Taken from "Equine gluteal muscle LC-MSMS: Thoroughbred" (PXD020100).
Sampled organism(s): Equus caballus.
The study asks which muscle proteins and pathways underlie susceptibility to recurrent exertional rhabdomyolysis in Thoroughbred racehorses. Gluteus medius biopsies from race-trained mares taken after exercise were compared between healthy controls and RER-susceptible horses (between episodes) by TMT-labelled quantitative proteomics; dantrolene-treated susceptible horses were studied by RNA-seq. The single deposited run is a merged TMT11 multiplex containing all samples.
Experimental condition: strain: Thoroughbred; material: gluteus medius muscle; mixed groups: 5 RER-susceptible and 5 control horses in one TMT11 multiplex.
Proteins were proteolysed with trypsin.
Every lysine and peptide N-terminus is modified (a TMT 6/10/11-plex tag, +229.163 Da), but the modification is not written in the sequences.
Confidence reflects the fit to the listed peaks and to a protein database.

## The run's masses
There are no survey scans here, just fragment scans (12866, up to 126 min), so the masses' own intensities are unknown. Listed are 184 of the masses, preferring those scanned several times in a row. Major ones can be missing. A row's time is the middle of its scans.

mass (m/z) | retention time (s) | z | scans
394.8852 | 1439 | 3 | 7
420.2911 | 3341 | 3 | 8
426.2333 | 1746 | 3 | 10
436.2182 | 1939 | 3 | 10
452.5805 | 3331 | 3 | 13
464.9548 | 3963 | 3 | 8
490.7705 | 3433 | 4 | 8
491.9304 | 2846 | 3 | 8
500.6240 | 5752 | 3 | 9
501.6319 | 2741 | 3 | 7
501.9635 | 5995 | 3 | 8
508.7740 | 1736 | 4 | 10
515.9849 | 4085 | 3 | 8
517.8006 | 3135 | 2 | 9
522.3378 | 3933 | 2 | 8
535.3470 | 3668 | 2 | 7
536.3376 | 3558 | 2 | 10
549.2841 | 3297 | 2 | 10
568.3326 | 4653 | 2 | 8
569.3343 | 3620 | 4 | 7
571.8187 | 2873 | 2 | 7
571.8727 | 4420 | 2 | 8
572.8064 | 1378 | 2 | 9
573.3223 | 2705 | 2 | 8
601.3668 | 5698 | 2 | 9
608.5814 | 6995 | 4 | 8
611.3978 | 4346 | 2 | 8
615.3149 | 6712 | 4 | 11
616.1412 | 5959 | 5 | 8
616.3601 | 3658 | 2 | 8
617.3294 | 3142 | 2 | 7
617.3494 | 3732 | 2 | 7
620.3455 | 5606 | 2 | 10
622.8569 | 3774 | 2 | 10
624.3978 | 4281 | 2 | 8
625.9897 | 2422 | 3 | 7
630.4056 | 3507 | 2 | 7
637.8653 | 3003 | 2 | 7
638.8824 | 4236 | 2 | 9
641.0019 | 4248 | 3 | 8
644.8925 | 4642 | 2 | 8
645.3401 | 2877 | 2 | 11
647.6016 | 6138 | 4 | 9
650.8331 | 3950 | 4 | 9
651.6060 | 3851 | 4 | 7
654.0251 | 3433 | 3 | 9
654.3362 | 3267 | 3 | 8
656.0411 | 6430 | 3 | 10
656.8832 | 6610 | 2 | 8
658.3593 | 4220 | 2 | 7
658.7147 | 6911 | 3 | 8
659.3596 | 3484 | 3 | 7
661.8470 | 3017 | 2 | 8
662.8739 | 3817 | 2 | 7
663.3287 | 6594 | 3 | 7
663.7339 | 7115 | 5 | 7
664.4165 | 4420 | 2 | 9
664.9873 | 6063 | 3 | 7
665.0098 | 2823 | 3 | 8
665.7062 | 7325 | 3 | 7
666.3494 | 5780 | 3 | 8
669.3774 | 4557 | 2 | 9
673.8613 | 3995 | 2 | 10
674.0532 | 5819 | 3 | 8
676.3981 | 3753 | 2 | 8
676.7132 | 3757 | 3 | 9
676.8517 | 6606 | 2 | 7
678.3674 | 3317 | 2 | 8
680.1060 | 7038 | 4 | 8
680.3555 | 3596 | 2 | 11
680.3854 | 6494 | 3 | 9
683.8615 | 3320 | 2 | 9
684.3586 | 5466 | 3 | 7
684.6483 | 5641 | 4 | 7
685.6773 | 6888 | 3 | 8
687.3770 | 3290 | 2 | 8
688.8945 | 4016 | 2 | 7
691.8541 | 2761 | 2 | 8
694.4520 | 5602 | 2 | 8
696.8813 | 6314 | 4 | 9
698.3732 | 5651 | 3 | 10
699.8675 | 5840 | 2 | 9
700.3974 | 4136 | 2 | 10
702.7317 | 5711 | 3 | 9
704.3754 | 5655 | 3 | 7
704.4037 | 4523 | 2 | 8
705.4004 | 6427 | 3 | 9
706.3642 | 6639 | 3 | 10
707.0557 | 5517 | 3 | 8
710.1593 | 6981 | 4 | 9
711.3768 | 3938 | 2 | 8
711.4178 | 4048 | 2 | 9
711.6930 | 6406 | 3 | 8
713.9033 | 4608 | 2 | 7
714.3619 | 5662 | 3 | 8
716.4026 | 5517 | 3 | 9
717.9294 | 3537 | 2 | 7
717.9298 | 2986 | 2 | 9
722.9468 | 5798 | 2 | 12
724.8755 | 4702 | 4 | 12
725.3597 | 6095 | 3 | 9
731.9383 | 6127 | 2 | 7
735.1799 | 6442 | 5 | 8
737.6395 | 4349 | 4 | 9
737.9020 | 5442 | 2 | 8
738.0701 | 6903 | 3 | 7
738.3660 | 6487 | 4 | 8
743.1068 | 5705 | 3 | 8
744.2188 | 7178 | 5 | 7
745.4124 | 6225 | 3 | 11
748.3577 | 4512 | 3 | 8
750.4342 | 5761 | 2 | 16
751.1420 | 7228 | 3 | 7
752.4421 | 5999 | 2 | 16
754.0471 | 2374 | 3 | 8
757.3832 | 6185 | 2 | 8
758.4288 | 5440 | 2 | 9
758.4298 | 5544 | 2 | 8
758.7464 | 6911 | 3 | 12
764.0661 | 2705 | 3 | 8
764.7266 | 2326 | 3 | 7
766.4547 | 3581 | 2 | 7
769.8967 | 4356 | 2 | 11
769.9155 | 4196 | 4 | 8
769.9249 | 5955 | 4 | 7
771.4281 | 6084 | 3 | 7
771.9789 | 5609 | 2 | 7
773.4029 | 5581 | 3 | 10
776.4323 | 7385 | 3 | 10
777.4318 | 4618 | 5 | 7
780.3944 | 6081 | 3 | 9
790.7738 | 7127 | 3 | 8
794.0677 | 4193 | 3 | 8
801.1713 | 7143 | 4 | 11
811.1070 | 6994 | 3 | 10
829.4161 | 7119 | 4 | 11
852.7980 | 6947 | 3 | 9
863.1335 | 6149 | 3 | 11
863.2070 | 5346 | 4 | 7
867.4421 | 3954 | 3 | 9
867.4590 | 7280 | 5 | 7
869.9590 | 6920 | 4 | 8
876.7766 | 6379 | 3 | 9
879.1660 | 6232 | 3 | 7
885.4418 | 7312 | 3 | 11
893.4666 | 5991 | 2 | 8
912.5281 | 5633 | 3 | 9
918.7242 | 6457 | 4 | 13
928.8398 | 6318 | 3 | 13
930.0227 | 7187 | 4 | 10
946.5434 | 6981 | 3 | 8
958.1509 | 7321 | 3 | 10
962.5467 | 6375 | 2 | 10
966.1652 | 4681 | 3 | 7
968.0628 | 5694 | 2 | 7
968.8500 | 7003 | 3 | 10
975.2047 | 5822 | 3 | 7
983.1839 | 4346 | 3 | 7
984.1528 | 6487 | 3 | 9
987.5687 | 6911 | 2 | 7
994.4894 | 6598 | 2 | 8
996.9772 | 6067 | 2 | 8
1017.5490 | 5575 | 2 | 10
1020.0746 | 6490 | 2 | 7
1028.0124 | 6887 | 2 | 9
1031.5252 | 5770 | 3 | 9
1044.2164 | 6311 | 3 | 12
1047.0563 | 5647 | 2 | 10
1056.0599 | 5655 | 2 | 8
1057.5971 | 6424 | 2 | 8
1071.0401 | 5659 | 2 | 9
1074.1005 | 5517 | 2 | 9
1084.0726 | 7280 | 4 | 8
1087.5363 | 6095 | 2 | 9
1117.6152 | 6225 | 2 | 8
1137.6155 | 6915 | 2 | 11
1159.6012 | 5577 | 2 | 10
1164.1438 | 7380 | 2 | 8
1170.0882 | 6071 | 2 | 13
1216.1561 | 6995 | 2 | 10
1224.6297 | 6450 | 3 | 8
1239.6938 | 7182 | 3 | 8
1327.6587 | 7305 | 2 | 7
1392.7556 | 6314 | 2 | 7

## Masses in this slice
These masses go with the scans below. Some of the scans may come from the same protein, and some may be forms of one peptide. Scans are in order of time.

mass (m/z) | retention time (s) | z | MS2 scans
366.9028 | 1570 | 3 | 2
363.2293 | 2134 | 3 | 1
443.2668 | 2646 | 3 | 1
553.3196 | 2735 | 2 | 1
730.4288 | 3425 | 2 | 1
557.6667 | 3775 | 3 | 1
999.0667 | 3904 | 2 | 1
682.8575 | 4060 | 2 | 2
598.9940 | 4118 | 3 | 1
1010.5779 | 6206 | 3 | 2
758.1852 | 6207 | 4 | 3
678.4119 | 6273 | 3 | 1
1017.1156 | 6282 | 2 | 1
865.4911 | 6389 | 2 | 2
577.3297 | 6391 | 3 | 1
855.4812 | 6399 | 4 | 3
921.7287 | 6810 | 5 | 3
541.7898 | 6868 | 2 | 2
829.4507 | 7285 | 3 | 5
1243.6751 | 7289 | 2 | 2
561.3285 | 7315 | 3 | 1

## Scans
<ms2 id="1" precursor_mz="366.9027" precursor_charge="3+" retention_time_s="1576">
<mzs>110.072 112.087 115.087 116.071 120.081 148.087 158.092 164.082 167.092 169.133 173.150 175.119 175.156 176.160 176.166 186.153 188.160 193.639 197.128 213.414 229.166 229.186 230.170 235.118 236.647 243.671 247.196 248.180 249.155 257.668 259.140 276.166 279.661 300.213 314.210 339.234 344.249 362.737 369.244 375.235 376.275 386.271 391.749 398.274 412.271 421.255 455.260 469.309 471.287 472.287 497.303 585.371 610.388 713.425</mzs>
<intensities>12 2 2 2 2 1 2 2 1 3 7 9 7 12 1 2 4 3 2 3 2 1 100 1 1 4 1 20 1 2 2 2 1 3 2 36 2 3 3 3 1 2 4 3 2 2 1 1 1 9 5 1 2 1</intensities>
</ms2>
Likeliest peptide: RQLPVTR - almost certain, 99%
Identified fragments: 230.17: intact tag, 175.12: y1, 472.29: y4, 497.30: b2-NH3, 375.24: y3, 362.74: b4++, 193.64: b1++, 276.17: y2, 314.21: b3++, 386.27: b1, 158.09: y1-NH3, 257.67: b2++, 412.27: b5++, 610.39: b3-NH3, 112.09: immonium R-NH3, 259.14: y2-NH3, 236.65: y4++, 585.37: y5, 249.16: b2-NH3++, 455.26: y4-NH3, 713.43: y6

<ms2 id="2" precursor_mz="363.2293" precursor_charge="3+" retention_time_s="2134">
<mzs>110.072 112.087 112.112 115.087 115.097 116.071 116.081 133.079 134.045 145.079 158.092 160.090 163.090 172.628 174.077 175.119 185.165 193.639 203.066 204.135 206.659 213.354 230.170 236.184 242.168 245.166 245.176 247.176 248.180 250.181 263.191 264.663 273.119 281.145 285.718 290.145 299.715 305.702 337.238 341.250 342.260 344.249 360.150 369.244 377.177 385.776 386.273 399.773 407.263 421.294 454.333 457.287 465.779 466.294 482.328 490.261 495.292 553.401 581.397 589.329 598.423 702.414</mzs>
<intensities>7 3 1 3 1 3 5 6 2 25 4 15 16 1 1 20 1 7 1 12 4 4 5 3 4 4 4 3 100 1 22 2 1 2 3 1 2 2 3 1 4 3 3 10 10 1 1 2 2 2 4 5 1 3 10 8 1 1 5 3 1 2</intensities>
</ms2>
Likeliest peptide: RLVISDR - almost certain, 99%
Identified fragments: 175.12: y1, 377.18: y3, 482.33: b2-NH3, 490.26: y4, 193.64: b1++, 581.40: b3-NH3, 457.29: b6++, 230.17: intact tag, 158.09: y1-NH3, 112.09: immonium R-NH3, 589.33: y5, 360.15: y3-NH3, 399.77: b5++, 299.72: b3++, 702.41: y6, 273.12: y2-NH3, 386.27: b1, 290.15: y2, 250.18: b2++, 598.42: b3

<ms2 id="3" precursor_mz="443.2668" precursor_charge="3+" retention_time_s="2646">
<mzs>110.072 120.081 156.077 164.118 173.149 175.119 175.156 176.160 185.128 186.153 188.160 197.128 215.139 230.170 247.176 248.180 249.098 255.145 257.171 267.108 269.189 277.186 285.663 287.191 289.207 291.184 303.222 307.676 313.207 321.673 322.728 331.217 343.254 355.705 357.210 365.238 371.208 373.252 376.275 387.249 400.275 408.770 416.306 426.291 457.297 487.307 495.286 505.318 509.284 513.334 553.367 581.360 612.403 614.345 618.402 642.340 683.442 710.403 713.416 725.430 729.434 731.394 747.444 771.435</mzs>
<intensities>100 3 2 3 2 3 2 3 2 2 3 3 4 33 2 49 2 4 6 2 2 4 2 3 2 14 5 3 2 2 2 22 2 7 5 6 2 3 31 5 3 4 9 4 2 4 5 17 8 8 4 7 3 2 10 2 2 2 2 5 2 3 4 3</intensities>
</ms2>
Likeliest peptide: TIHELEK - more likely than not, 80%; alternatively other - less likely, 20%
Identified fragments: 110.07: immonium H, 230.17: intact tag, 376.28: y1, 331.22: b1, 505.32: y2, 291.18: b3++, 618.40: y3, 416.31: a2, 581.36: b3, 355.71: b4++, 303.22: a1, 747.44: y4, 487.31: y2-H2O, 553.37: a3, 426.29: b2-H2O, 267.11: int. HE, 729.43: y4-H2O, 249.10: int. HE-H2O, 710.40: b4

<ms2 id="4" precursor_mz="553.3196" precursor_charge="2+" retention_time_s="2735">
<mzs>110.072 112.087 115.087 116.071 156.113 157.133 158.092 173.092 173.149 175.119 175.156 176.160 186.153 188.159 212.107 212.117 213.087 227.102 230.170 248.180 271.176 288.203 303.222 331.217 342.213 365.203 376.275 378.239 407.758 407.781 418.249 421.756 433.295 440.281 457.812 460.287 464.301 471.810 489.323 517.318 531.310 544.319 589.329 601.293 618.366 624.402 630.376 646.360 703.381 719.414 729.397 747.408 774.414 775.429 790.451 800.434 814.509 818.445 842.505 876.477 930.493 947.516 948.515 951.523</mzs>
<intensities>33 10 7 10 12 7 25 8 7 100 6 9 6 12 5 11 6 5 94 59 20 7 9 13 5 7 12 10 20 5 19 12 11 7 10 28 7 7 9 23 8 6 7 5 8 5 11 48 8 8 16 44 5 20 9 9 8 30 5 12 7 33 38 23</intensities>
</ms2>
Likeliest peptide: TSVETALR - almost certain, 99%
Identified fragments: 175.12: y1, 230.17: intact tag, 646.36: b4, 747.41: b5, 818.45: b6, 460.29: y4, 158.09: y1-NH3, 517.32: b3, 775.43: y7, 271.18: y2-NH3, 418.25: b2, 729.40: b5-H2O, 331.22: b1, 112.09: immonium R-NH3, 800.43: b6-H2O, 303.22: a1, 489.32: a3, 790.45: a6, 719.41: a5, 173.09: int. TA, 618.37: a4, 288.20: y2, 589.33: y5, 544.32: precursor-H2O++, 342.21: y3-NH3

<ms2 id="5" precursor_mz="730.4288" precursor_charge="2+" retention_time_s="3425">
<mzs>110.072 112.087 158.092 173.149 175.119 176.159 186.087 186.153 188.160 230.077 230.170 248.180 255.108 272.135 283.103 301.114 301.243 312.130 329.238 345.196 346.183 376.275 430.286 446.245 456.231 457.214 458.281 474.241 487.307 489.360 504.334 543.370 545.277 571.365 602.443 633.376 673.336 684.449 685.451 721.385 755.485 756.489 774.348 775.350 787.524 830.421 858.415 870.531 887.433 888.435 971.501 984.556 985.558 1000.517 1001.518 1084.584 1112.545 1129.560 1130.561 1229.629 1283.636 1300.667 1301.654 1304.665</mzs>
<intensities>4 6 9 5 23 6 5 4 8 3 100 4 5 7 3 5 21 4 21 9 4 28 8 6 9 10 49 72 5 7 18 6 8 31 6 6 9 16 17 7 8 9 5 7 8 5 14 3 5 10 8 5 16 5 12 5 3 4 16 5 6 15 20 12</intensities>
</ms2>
Likeliest peptide: DEAQGQLLK - almost certain, 99%
Identified fragments: 230.17: intact tag, 474.24: b2, 376.28: y1, 858.42: b6, 456.23: b2-H2O, 673.34: b4, 345.20: b1, 971.50: b7, 545.28: b3, 787.52: y5, 489.36: y2, 446.25: a2, 602.44: y3, 830.42: a6, 1084.58: b8
Probably co-isolated: VEIIANDQGNR (2+, m/z 729.40): 175.12: y1, 346.18: y3, 458.28: b2, 571.37: b3, 684.45: b4, 755.49: b5, 774.35: y7, 887.43: y8, 984.56: b7, 1000.52: y9, 1129.56: y10

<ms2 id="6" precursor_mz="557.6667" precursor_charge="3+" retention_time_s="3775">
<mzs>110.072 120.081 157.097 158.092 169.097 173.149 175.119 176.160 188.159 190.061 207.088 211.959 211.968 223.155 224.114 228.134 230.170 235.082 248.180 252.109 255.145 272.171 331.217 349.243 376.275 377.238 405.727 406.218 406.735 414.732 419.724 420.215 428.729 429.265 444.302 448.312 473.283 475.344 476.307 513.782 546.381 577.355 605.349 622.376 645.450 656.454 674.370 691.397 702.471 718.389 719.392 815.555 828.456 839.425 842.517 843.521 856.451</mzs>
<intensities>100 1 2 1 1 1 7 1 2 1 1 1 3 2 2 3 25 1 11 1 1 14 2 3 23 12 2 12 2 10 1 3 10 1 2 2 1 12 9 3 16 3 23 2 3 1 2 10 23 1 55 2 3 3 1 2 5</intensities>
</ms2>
Likeliest peptide: FVENHIGVAVK - almost certain, 99%
Identified fragments: 110.07: immonium H, 719.39: b4, 230.17: intact tag, 702.47: y5, 376.28: y1, 605.35: b3, 546.38: y3, 475.34: y2, 377.24: b1, 428.73: b5++, 691.40: a4, 476.31: b2, 856.45: b5, 839.43: b5-NH3, 828.46: a5, 577.36: a3, 513.78: b7++, 645.45: y4, 228.13: int. GVA, 420.22: b5-NH3++, 349.24: a1, 815.56: y6, 448.31: a2, 157.10: int. GV, 224.11: int. NH-CO, 252.11: int. NH, 120.08: immonium F, 419.72: b5-H2O++

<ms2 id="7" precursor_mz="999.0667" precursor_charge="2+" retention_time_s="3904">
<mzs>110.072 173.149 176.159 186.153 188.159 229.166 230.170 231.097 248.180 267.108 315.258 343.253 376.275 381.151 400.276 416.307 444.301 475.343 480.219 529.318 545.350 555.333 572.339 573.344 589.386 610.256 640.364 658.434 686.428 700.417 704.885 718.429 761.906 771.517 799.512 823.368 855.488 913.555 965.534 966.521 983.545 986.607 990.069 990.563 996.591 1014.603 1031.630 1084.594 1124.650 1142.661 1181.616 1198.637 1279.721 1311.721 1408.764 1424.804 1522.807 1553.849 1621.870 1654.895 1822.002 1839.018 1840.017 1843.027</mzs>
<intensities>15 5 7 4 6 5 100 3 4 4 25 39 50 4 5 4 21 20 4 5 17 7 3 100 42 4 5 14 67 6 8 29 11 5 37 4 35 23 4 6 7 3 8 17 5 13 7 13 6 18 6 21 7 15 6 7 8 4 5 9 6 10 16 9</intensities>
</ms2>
Likeliest peptide: LTEIINTQHENVK - almost certain, 99%
Identified fragments: 230.17: intact tag, 573.34: b3, 686.43: b4, 376.28: y1, 589.39: y3, 343.25: b1, 799.51: b5, 855.49: y5, 718.43: y4, 315.26: a1, 913.56: b6, 1198.64: y8, 444.30: b2, 475.34: y2, 1142.66: b8, 545.35: a3, 990.56: precursor-NH3++, 1311.72: y9, 110.07: immonium H, 658.43: a4, 1084.59: y7, 1014.60: b7, 761.91: b11++, 1654.90: y12, 1522.81: b11, 704.89: b10++, 990.07: precursor-H2O++, 1424.80: y10, 983.55: y6, 555.33: b3-H2O, 1279.72: b9, 1124.65: b8-H2O, 1408.76: b10, 966.52: y6-NH3, 1181.62: y8-NH3, 700.42: y4-H2O, 1621.87: b12, 996.59: b7-H2O, 771.52: a5, 640.36: b9++, 416.31: a2, 267.11: int. HE, 381.15: int. HEN, 480.22: int. HENV, 965.53: y6-H2O, 1553.85: y11, 231.10: int. TE, 986.61: a7

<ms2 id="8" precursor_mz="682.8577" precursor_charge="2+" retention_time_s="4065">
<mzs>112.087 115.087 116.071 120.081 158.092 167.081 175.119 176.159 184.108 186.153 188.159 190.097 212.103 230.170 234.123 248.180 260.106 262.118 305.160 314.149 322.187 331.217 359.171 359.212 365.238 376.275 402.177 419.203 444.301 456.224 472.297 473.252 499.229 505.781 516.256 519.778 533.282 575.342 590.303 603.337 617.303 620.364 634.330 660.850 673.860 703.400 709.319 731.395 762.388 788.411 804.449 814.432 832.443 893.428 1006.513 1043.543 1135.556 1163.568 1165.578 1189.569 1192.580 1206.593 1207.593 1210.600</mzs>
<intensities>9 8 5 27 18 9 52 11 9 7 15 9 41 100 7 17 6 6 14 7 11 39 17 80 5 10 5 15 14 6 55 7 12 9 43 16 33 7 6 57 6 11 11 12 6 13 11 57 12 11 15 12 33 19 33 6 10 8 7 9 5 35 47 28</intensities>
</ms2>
Likeliest peptide: ELMQTPNFR - almost certain, 99%
Identified fragments: 230.17: intact tag, 359.21: b1, 731.40: b4, 603.34: b3, 472.30: b2, 175.12: y1, 516.26: y4-NH3, 212.10: int. PN, 331.22: a1, 1006.51: y8, 832.44: b5, 533.28: y4, 120.08: immonium F, 893.43: y7, 158.09: y1-NH3, 359.17: int. PNF, 804.45: a5, 419.20: y3-NH3, 305.16: y2-NH3, 444.30: a2, 703.40: a4, 762.39: y6, 814.43: b5-H2O, 322.19: y2, 634.33: y5, 112.09: immonium R-NH3, 184.11: int. PN-CO, 575.34: a3, 234.12: int. NF-CO, 260.11: int. MQ, 617.30: y5-NH3, 262.12: int. NF, 673.86: precursor-H2O++, 1043.54: b7

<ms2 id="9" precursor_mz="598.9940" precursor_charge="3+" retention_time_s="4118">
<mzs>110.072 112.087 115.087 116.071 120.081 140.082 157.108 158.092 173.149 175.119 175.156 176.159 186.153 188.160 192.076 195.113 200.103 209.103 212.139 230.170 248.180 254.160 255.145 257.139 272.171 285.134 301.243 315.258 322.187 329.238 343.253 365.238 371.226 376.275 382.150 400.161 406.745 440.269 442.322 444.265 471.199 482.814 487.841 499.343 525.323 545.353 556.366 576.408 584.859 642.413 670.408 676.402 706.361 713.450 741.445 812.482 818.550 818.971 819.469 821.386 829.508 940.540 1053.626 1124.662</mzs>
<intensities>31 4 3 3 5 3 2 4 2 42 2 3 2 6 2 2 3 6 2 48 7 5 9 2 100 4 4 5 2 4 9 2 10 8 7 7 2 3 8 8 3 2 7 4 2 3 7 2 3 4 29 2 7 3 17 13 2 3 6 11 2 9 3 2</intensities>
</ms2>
Likeliest peptide: IVGGNAAQLAHFDPR - almost certain, 99%
Identified fragments: 272.17: y2, 230.17: intact tag, 175.12: y1, 110.07: immonium H, 670.41: b5, 741.45: b6, 812.48: b7, 343.25: b1, 940.54: b8, 255.15: y2-NH3, 442.32: b2, 400.16: int. HFD, 556.37: b4, 209.10: int. AH, 315.26: a1, 120.08: immonium F, 254.16: y2-H2O, 642.41: a5, 158.09: y1-NH3, 112.09: immonium R-NH3, 499.34: b3, 285.13: int. HF, 713.45: a6, 471.20: int. AHFD, 1053.63: b9, 200.10: int. AQ, 1124.66: b10, 322.19: int. LAH, 257.14: int. HF-CO, 157.11: y1-H2O

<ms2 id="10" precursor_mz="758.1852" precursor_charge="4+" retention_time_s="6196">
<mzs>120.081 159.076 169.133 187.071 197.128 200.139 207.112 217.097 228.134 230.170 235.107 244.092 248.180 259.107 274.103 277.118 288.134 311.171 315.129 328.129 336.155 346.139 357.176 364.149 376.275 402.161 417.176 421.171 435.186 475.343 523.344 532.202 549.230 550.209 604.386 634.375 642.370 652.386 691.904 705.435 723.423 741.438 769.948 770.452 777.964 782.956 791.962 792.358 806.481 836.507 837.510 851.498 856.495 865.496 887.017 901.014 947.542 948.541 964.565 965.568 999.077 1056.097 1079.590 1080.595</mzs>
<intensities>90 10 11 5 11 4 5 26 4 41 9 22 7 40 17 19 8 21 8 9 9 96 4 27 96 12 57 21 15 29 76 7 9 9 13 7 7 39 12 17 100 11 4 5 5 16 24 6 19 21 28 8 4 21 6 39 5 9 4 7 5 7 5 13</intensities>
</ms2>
Likeliest peptide: VETGILRPGMVVTFAPVNITTEVK - almost certain, 99%
Identified fragments: 376.28: y1, 120.08: immonium F, 230.17: intact tag, 901.01: b15++, 475.34: y2, 791.96: b13++, 865.50: b14++, 311.17: int. PVN, 806.48: y5, 705.44: y4, 782.96: b13-H2O++, 604.39: y3, 691.90: b11++, 741.44: b12++, 642.37: b10++, 1056.10: b18++, 999.08: b17++, 856.50: b14-H2O++

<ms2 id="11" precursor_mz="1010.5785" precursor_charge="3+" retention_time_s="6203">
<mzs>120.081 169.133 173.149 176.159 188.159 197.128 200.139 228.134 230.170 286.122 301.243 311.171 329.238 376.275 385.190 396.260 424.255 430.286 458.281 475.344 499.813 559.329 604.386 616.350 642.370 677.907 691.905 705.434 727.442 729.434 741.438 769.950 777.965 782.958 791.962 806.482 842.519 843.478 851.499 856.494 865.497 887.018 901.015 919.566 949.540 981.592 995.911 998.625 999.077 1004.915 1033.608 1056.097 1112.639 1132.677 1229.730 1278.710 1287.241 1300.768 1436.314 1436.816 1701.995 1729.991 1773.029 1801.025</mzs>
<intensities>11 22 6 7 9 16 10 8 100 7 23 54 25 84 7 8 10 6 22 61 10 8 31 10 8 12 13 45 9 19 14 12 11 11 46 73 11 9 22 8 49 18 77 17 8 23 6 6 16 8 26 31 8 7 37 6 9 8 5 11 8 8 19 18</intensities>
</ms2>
Same neutral mass as scan 10, in a different charge state and at about the same time. The peaks in common include scan 10's b15++, b17++, b18++, y1, y2, y3, y4 and y5.
Likeliest peptide: VETGILRPGMVVTFAPVNITTEVK - almost certain, 99%
Identified fragments: 230.17: intact tag, 376.28: y1, 901.02: b15++, 806.48: y5, 475.34: y2, 311.17: int. PVN, 865.50: b14++, 791.96: b13++, 705.43: y4, 1229.73: y9, 604.39: y3, 1056.10: b18++, 1033.61: y7, 329.24: b1, 301.24: a1, 981.59: b7-NH3, 169.13: int. PV-CO, 458.28: b2, 729.43: b5, 1773.03: a15, 1801.03: b15, 919.57: y6, 999.08: b17++, 197.13: int. PV, 741.44: b12++, 691.91: b11++, 120.08: immonium F, 782.96: b13-H2O++, 842.52: b6, 616.35: b4, 200.14: int. NI-CO, 424.26: int. PVNI, 499.81: b7++, 642.37: b10++, 1004.92: precursor-NH3+++, 949.54: b16++, 1729.99: b14, 856.49: b14-H2O++, 559.33: b3, 1300.77: y10, 1702.00: a14, 228.13: int. NI, 1112.64: b19++, 286.12: int. PGM, 385.19: int. PGMV, 1132.68: y8, 998.63: b7, 430.29: a2

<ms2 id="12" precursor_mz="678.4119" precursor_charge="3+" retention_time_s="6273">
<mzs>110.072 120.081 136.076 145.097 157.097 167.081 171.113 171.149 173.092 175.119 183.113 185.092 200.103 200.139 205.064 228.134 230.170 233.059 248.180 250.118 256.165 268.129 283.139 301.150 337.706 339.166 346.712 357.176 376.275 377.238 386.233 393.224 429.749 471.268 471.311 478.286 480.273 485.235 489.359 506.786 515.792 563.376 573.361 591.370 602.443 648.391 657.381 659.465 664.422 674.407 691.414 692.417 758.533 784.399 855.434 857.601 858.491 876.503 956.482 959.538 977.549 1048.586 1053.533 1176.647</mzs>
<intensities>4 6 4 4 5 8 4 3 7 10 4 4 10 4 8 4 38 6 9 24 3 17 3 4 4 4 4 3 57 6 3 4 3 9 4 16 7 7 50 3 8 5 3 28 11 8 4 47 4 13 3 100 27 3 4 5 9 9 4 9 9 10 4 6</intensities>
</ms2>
Likeliest peptide: FTITPSTAQVVGILK - almost certain, 99%
Identified fragments: 692.42: b4, 376.28: y1, 489.36: y2, 659.47: y4, 230.17: intact tag, 591.37: b3, 758.53: y5, 478.29: b2, 674.41: b4-H2O, 602.44: y3, 200.10: int. AQ, 1048.59: b8, 876.50: b6, 959.54: b7-H2O, 977.55: b7, 858.49: b6-H2O, 167.08: int. PS-H2O, 485.24: int. PSTAQ, 173.09: int. TA, 1176.65: b9, 377.24: b1, 120.08: immonium F, 857.60: y6, 563.38: a3, 157.10: int. VG, 200.14: int. QV-CO, 228.13: int. QV, 145.10: int. TA-CO, 664.42: a4, 301.15: int. TAQ, 171.11: int. GI, 185.09: int. PS, 357.18: int. PSTA, 573.36: b3-H2O, 256.17: int. VVG, 283.14: int. TAQ-H2O

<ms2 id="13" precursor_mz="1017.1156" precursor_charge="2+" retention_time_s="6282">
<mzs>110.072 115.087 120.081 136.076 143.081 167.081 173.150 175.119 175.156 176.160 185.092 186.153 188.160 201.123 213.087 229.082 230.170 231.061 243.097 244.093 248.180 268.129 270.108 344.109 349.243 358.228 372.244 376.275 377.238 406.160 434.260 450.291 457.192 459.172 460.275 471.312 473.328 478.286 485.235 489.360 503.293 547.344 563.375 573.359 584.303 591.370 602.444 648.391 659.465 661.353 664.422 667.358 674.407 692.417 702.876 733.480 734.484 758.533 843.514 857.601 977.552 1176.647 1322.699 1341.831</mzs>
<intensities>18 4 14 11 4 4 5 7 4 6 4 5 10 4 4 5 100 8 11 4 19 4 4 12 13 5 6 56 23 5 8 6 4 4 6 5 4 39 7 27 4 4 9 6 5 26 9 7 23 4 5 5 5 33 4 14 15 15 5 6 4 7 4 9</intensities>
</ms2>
The same neutral mass as scan 12, in a different charge state and at about the same time. Shared peaks include that scan's b7, b9, y1, y2, y3, y4, y5 and y6.
Likeliest peptide: FTITPSTAQVVGILK - almost certain, 99%
Identified fragments: 230.17: intact tag, 376.28: y1, 478.29: b2, 692.42: b4, 489.36: y2, 591.37: b3, 659.47: y4, 377.24: b1, 758.53: y5, 120.08: immonium F, 349.24: a1, 563.38: a3, 602.44: y3, 1341.83: y11, 485.24: int. PSTAQ, 1176.65: b9, 450.29: a2, 857.60: y6, 573.36: b3-H2O, 460.28: b2-H2O, 674.41: b4-H2O, 664.42: a4, 584.30: int. PSTAQV, 185.09: int. PS, 977.55: b7, 167.08: int. PS-H2O

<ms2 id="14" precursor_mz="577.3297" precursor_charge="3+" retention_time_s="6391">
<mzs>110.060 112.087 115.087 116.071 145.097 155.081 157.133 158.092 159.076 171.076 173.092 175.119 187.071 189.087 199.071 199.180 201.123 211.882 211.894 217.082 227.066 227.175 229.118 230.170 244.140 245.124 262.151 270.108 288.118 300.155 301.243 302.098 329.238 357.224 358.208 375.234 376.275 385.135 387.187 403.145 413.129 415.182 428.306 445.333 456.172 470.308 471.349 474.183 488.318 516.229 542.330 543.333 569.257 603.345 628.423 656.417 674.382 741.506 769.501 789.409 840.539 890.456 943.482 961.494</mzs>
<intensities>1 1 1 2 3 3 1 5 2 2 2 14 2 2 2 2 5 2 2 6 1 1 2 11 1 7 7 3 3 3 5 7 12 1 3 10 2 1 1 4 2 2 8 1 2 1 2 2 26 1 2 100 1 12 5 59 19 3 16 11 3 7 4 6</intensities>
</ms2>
Likeliest peptide: VVDLLATDADIISR - almost certain, 99%
Identified fragments: 543.33: b3, 656.42: b4, 488.32: y4, 674.38: y6, 769.50: b5, 175.12: y1, 329.24: b1, 603.35: y5, 789.41: y7, 230.17: intact tag, 375.23: y3, 428.31: b2, 890.46: y8, 262.15: y2, 302.10: int. DAD, 245.12: y2-NH3, 217.08: int. TD, 961.49: y9, 628.42: a4, 301.24: a1, 201.12: int. IS, 158.09: y1-NH3, 403.15: int. TDAD, 943.48: y9-H2O, 300.16: int. ADI, 270.11: int. ATD-H2O, 840.54: b6, 358.21: y3-NH3, 155.08: int. AT-H2O, 288.12: int. ATD, 145.10: int. AT-CO, 741.51: a5, 187.07: int. DA, 189.09: int. TD-CO, 199.07: int. TD-H2O, 173.09: int. AT, 159.08: int. DA-CO, 199.18: int. LL-CO, 415.18: int. DADI, 229.12: int. DL, 470.31: y4-H2O, 112.09: immonium R-NH3, 244.14: y2-H2O, 227.18: int. LL, 357.22: y3-H2O

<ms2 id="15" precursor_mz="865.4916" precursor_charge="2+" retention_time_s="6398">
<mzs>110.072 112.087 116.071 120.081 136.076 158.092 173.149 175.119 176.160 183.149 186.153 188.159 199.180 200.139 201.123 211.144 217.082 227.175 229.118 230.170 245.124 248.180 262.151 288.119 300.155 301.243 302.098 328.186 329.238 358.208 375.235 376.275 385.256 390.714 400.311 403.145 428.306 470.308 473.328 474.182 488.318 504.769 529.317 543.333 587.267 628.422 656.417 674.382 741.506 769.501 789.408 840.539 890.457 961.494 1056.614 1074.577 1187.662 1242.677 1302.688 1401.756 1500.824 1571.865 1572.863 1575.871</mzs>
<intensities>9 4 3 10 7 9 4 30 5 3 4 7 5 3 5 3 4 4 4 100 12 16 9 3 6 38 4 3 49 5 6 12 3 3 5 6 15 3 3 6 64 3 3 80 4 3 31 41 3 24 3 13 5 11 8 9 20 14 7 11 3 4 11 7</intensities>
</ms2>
The same neutral mass as scan 14, in a different charge state and at about the same time. Recurring here: scan 14's y1, y2, y3, y4, y6, y7, y8 and y9.
Likeliest peptide: VVDLLATDADIISR - almost certain, 99%
Identified fragments: 230.17: intact tag, 543.33: b3, 488.32: y4, 329.24: b1, 674.38: y6, 301.24: a1, 656.42: b4, 175.12: y1, 769.50: b5, 1187.66: y11, 428.31: b2, 1242.68: b10, 840.54: b6, 245.12: y2-NH3, 961.49: y9, 1401.76: y13, 1074.58: y10, 262.15: y2, 158.09: y1-NH3, 1056.61: b8, 1302.69: y12, 403.15: int. TDAD, 375.24: y3, 300.16: int. ADI, 890.46: y8, 358.21: y3-NH3, 400.31: a2, 199.18: int. LL-CO, 201.12: int. IS, 217.08: int. TD, 229.12: int. DL, 112.09: immonium R-NH3, 302.10: int. DAD, 227.18: int. LL, 288.12: int. ATD, 789.41: y7, 470.31: y4-H2O, 328.19: int. VDL, 741.51: a5, 628.42: a4

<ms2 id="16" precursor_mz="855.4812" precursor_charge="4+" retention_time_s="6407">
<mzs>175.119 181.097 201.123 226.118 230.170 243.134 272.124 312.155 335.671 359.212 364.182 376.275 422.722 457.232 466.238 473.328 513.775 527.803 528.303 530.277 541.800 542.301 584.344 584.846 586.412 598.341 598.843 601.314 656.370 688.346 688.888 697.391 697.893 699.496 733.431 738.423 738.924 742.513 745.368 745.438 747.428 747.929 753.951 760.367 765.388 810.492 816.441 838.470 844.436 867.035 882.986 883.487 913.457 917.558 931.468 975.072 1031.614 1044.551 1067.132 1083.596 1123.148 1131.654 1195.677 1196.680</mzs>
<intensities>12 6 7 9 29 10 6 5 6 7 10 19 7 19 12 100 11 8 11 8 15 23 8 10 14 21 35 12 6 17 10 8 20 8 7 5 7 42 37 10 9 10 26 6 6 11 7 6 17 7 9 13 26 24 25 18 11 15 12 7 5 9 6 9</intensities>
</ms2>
Likeliest peptide: EGNASGVSLLEALDTILPPTRPTDKPLR - almost certain, 99%
Identified fragments: 742.51: y4, 745.37: b6, 230.17: intact tag, 913.46: b8-H2O, 753.95: y11++, 931.47: b8, 917.56: y14++, 975.07: y15++, 844.44: b7, 688.35: b5, 1044.55: b9, 601.31: b4, 175.12: y1, 1067.13: y17++, 810.49: y12++, 1031.61: y16++, 745.44: y11-NH3++, 1131.65: y18++, 530.28: b3, 359.21: b1, 867.04: y13++, 816.44: a7, 1123.15: y18-NH3++

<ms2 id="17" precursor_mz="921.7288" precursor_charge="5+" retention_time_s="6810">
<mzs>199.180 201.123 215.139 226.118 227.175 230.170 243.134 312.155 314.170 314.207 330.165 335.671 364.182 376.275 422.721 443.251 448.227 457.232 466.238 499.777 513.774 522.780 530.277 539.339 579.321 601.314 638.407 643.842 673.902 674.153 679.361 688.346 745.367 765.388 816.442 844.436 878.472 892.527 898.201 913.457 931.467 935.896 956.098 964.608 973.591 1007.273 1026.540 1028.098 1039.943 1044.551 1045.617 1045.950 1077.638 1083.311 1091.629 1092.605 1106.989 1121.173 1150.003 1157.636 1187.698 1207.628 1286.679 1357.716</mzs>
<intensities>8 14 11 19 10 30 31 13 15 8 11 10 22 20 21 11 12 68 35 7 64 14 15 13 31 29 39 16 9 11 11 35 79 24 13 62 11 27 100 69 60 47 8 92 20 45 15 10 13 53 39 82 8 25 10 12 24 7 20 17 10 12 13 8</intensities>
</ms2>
Against scan 16, the neutral mass is about 1185.71 Da heavier. Recurring here: scan 16's b3, b4, b5, b6, b7, b8 and b9.
Likeliest peptide: EGNASGVSLLEALDTILPPTRPTDKPLRLPLQDVYK - almost certain, 99%
Identified fragments: 898.20: y19+++, 964.61: y12++, 1045.95: y23+++ iso1, 745.37: b6, 913.46: b8-H2O, 844.44: b7, 931.47: b8, 1044.55: b9, 935.90: y20+++, 1007.27: y22+++, 638.41: y3, 1045.62: y23+++, 688.35: b5, 243.13: int. LE, 230.17: intact tag, 601.31: b4, 1083.31: y24+++, 1106.99: y25+++, 973.59: y21+++, 1150.00: y26+++, 376.28: y1, 1157.64: b10, 314.17: int. LEA, 530.28: b3, 1026.54: b9-H2O, 201.12: int. SL, 539.34: y2, 312.16: int. LDT-H2O, 1286.68: b11, 816.44: a7, 443.25: int. SLLE, 330.17: int. LDT, 215.14: int. TI, 1091.63: y7, 227.18: int. LL, 1187.70: y27+++, 1357.72: b12, 199.18: int. LL-CO, 314.21: int. SLL, 956.10: y12-NH3++, 1121.17: y15++

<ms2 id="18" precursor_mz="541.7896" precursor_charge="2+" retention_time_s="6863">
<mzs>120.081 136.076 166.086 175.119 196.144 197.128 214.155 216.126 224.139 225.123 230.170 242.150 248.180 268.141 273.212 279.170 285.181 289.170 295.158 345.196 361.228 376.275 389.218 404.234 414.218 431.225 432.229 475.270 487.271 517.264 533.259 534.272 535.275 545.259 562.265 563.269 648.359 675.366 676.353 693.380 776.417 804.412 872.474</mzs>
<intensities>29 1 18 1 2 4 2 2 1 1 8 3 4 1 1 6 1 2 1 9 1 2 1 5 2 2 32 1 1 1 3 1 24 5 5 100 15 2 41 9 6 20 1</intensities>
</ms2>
Likeliest peptide: DSMIQLF - almost certain, 99%
Identified fragments: 563.27: b3, 676.35: b4, 432.23: b2, 120.08: immonium F, 535.28: a3, 804.41: b5, 166.09: y1, 648.36: a4, 345.20: b1, 230.17: intact tag, 776.42: a5, 279.17: y2, 545.26: b3-H2O, 404.23: a2, 242.15: int. IQ, 214.16: int. IQ-CO, 414.22: b2-H2O, 389.22: y3-H2O

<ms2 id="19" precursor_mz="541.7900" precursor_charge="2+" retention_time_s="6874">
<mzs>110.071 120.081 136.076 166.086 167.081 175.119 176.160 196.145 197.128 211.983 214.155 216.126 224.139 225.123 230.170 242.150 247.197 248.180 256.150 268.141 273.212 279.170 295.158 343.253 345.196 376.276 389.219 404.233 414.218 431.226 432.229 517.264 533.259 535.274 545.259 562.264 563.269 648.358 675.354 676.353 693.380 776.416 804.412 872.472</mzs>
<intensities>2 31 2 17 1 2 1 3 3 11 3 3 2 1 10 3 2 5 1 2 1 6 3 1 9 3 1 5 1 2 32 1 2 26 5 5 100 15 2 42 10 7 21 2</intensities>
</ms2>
Same precursor as scan 18 and at about the same time. Recurring here: scan 18's b1, b2, b3, b4, b5, y1 and y2.
Likeliest peptide: DSMIQLF - almost certain, 99%
Identified fragments: 563.27: b3, 676.35: b4, 432.23: b2, 120.08: immonium F, 535.27: a3, 804.41: b5, 166.09: y1, 648.36: a4, 230.17: intact tag, 345.20: b1, 776.42: a5, 279.17: y2, 545.26: b3-H2O, 404.23: a2, 242.15: int. IQ, 214.16: int. IQ-CO, 389.22: y3-H2O, 414.22: b2-H2O

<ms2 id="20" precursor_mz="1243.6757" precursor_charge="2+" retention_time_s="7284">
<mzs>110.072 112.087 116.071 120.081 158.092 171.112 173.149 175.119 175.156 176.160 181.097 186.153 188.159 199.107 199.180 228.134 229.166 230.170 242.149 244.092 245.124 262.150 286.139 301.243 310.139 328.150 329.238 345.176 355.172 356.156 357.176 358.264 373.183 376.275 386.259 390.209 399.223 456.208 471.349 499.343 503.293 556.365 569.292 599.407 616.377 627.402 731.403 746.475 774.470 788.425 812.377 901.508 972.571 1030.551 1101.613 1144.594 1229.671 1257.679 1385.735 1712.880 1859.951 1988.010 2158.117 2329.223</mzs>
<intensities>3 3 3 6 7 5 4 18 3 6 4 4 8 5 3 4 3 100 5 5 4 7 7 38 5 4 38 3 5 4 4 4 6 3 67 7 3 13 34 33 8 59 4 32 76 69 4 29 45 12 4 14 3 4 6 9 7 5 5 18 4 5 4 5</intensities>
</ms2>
Likeliest peptide: VGIGAFPTEQINEIGDLLQSR - almost certain, 99%
Identified fragments: 230.17: intact tag, 616.38: y5, 627.40: b5, 386.26: b2, 556.37: b4, 774.47: b6, 301.24: a1, 329.24: b1, 471.35: a3, 499.34: b3, 599.41: a5, 746.48: a6, 175.12: y1, 1712.88: y15, 901.51: y8, 456.21: int. PTEQ, 788.43: y7, 1144.59: y10, 503.29: y4, 286.14: int. IGD, 158.09: y1-NH3, 1229.67: b10, 262.15: y2, 390.21: y3, 1101.61: b9, 120.08: immonium F, 373.18: y3-NH3, 310.14: int. PTE-H2O, 1385.74: y12, 1988.01: y18, 244.09: int. NE, 1257.68: y11, 199.11: int. PT, 242.15: int. QI, 171.11: int. GI, 181.10: int. PT-H2O, 328.15: int. PTE, 1859.95: y16, 228.13: int. IN, 1030.55: y9, 2158.12: y20, 569.29: int. PTEQI, 357.18: int. INE, 731.40: y6, 245.12: y2-NH3, 358.26: a2, 972.57: b8, 399.22: int. IGDL, 112.09: immonium R-NH3

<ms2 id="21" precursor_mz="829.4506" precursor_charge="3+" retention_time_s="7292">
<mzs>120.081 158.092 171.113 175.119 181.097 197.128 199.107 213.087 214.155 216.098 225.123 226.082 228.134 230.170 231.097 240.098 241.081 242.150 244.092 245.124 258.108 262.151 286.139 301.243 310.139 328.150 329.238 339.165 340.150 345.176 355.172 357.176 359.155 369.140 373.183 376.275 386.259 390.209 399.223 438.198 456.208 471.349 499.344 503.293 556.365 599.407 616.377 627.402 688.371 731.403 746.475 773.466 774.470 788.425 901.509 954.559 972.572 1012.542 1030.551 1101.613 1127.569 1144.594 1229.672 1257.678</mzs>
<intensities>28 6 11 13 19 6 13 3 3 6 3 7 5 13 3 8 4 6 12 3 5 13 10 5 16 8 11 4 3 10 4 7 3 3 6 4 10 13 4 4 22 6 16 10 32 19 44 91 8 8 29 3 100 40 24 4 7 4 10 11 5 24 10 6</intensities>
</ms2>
The same neutral mass as scan 20, in a different charge state and at about the same time. Recurring here: that scan's y4, y5, y6, y7, y8, y9, y10 and y11.
Likeliest peptide: VGIGAFPTEQINEIGDLLQSR - almost certain, 99%
Identified fragments: 774.47: b6, 627.40: b5, 616.38: y5, 788.43: y7, 556.37: b4, 746.48: a6, 120.08: immonium F, 901.51: y8, 1144.59: y10, 456.21: int. PTEQ, 599.41: a5, 181.10: int. PT-H2O, 310.14: int. PTE-H2O, 499.34: b3, 199.11: int. PT, 390.21: y3, 175.12: y1, 230.17: intact tag, 262.15: y2, 244.09: int. NE, 1101.61: b9, 329.24: b1, 171.11: int. GI, 386.26: b2, 503.29: y4, 286.14: int. IGD, 1229.67: b10, 1030.55: y9, 328.15: int. PTE, 731.40: y6, 240.10: int. EQ-H2O, 972.57: b8, 357.18: int. INE, 226.08: int. NE-H2O, 1257.68: y11, 471.35: a3, 373.18: y3-NH3, 158.09: y1-NH3, 242.15: int. QI, 216.10: int. QS, 1127.57: y10-NH3, 258.11: int. EQ, 301.24: a1, 228.13: int. IN, 399.22: int. IGDL, 339.17: int. INE-H2O, 1012.54: y9-H2O, 954.56: b8-H2O, 231.10: int. TE, 214.16: int. QI-CO, 245.12: y2-NH3, 213.09: int. TE-H2O, 359.16: int. TEQ

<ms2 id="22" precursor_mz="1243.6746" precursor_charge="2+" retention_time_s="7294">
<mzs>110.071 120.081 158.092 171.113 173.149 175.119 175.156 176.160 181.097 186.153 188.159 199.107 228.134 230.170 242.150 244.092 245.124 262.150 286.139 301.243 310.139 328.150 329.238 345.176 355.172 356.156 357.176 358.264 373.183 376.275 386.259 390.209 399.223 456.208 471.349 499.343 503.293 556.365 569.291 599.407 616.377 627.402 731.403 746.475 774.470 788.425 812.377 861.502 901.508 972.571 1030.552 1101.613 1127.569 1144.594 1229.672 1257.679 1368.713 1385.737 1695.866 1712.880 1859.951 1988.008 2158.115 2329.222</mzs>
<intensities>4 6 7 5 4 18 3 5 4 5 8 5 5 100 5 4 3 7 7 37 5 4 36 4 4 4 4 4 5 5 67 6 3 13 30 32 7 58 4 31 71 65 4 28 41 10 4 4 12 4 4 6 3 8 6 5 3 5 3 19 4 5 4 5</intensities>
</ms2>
Same precursor as scan 20 and at about the same time. Recurring here: scan 20's y9, y10, y11, y12, y15, y16, y18 and y20.
Likeliest peptide: VGIGAFPTEQINEIGDLLQSR - almost certain, 99%
Identified fragments: 230.17: intact tag, 616.38: y5, 386.26: b2, 627.40: b5, 556.37: b4, 774.47: b6, 301.24: a1, 329.24: b1, 499.34: b3, 599.41: a5, 471.35: a3, 746.48: a6, 1712.88: y15, 175.12: y1, 456.21: int. PTEQ, 901.51: y8, 788.43: y7, 1144.59: y10, 262.15: y2, 158.09: y1-NH3, 286.14: int. IGD, 503.29: y4, 390.21: y3, 1229.67: b10, 120.08: immonium F, 1101.61: b9, 373.18: y3-NH3, 310.14: int. PTE-H2O, 242.15: int. QI, 1385.74: y12, 171.11: int. GI, 199.11: int. PT, 1257.68: y11, 1988.01: y18, 228.13: int. IN, 328.15: int. PTE, 244.09: int. NE, 181.10: int. PT-H2O, 1859.95: y16, 357.18: int. INE, 569.29: int. PTEQI, 1030.55: y9, 358.26: a2, 972.57: b8, 2158.12: y20, 731.40: y6, 245.12: y2-NH3, 1127.57: y10-NH3, 1368.71: y12-NH3, 1695.87: y15-NH3, 399.22: int. IGDL

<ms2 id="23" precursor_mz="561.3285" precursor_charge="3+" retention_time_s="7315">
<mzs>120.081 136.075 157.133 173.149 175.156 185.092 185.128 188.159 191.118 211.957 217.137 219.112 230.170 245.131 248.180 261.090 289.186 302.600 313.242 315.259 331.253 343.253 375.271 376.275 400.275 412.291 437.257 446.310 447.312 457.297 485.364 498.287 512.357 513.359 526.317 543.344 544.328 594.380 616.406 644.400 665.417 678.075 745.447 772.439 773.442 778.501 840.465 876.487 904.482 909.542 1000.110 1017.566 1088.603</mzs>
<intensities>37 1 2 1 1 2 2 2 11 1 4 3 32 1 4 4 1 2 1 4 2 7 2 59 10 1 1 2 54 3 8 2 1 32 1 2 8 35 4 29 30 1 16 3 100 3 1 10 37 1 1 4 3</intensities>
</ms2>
Likeliest peptide: LGLMEMIAFAK - almost certain, 99%
Identified fragments: 773.44: b5, 376.28: y1, 447.31: y2, 120.08: immonium F, 904.48: b6, 594.38: y3, 513.36: b3, 230.17: intact tag, 665.42: y4, 644.40: b4, 745.45: a5, 191.12: int. AF-CO, 876.49: a6, 400.28: b2, 485.36: a3, 343.25: b1, 616.41: a4, 315.26: a1, 261.09: int. ME, 217.14: int. LM-CO, 1017.57: b7, 219.11: int. AF, 778.50: y5, 1088.60: b8, 157.13: int. IA-CO, 185.13: int. IA, 245.13: int. LM, 909.54: y6

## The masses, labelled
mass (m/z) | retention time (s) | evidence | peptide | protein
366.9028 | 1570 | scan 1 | RQLPVTR | CAPZA2
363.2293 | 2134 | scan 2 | RLVISDR | ADSS1
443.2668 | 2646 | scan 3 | TIHELEK (uncertain) | -
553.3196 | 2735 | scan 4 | TSVETALR | CAPZA2
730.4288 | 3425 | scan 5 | DEAQGQLLK | GPD1
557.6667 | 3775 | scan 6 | FVENHIGVAVK | ADSS1
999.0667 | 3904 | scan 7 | LTEIINTQHENVK | GPD1
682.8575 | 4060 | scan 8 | ELMQTPNFR | GPD1
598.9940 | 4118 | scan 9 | IVGGNAAQLAHFDPR | GPD1
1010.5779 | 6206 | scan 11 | VETGILRPGMVVTFAPVNITTEVK | EEF1A2
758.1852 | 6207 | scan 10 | VETGILRPGMVVTFAPVNITTEVK | EEF1A2
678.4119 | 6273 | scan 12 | FTITPSTAQVVGILK | CAPZA2
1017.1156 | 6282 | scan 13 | FTITPSTAQVVGILK | CAPZA2
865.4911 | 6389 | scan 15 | VVDLLATDADIISR | ADSS1
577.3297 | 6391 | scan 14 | VVDLLATDADIISR | ADSS1
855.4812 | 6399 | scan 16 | EGNASGVSLLEALDTILPPTRPTDKPLR | EEF1A2
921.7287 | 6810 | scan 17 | EGNASGVSLLEALDTILPPTRPTDKPLRLPLQDVYK | EEF1A2
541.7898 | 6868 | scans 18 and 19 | DSMIQLF | ADSS1
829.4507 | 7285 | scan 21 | VGIGAFPTEQINEIGDLLQSR | ADSS1
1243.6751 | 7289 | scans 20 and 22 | VGIGAFPTEQINEIGDLLQSR | ADSS1
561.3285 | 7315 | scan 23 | LGLMEMIAFAK | GPD1

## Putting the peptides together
- Scans 1, 4, 12 and 13: 3 peptides of F-actin-capping protein subunit alpha-2 (CAPZA2, Q2QLA8). These scans cover residues 122-129, 179-193 and 260-266 of its 286 residues.
- Scans 2, 6, 14, 15, 18, 19, 20, 21 and 22: 5 peptides of Adenylosuccinate synthetase isozyme 1 (ADSS1, A0A3Q2GSI4). These scans cover residues 71-84, 149-155, 327-347, 454-464 and 473-479 of its 479 residues.
- Scans 5, 7, 8, 9 and 23: 5 peptides of Glycerol-3-phosphate dehydrogenase [NAD(+)] (GPD1, A0A3Q2HV72). These scans cover residues 21-35, 50-62, 170-187 and 230-240 of its 290 residues.
- Scans 10, 11, 16 and 17: 3 peptides of Elongation factor 1-alpha (EEF1A2, F6Q4R1). These scans cover residues 220-255 and 267-290 of its 463 residues.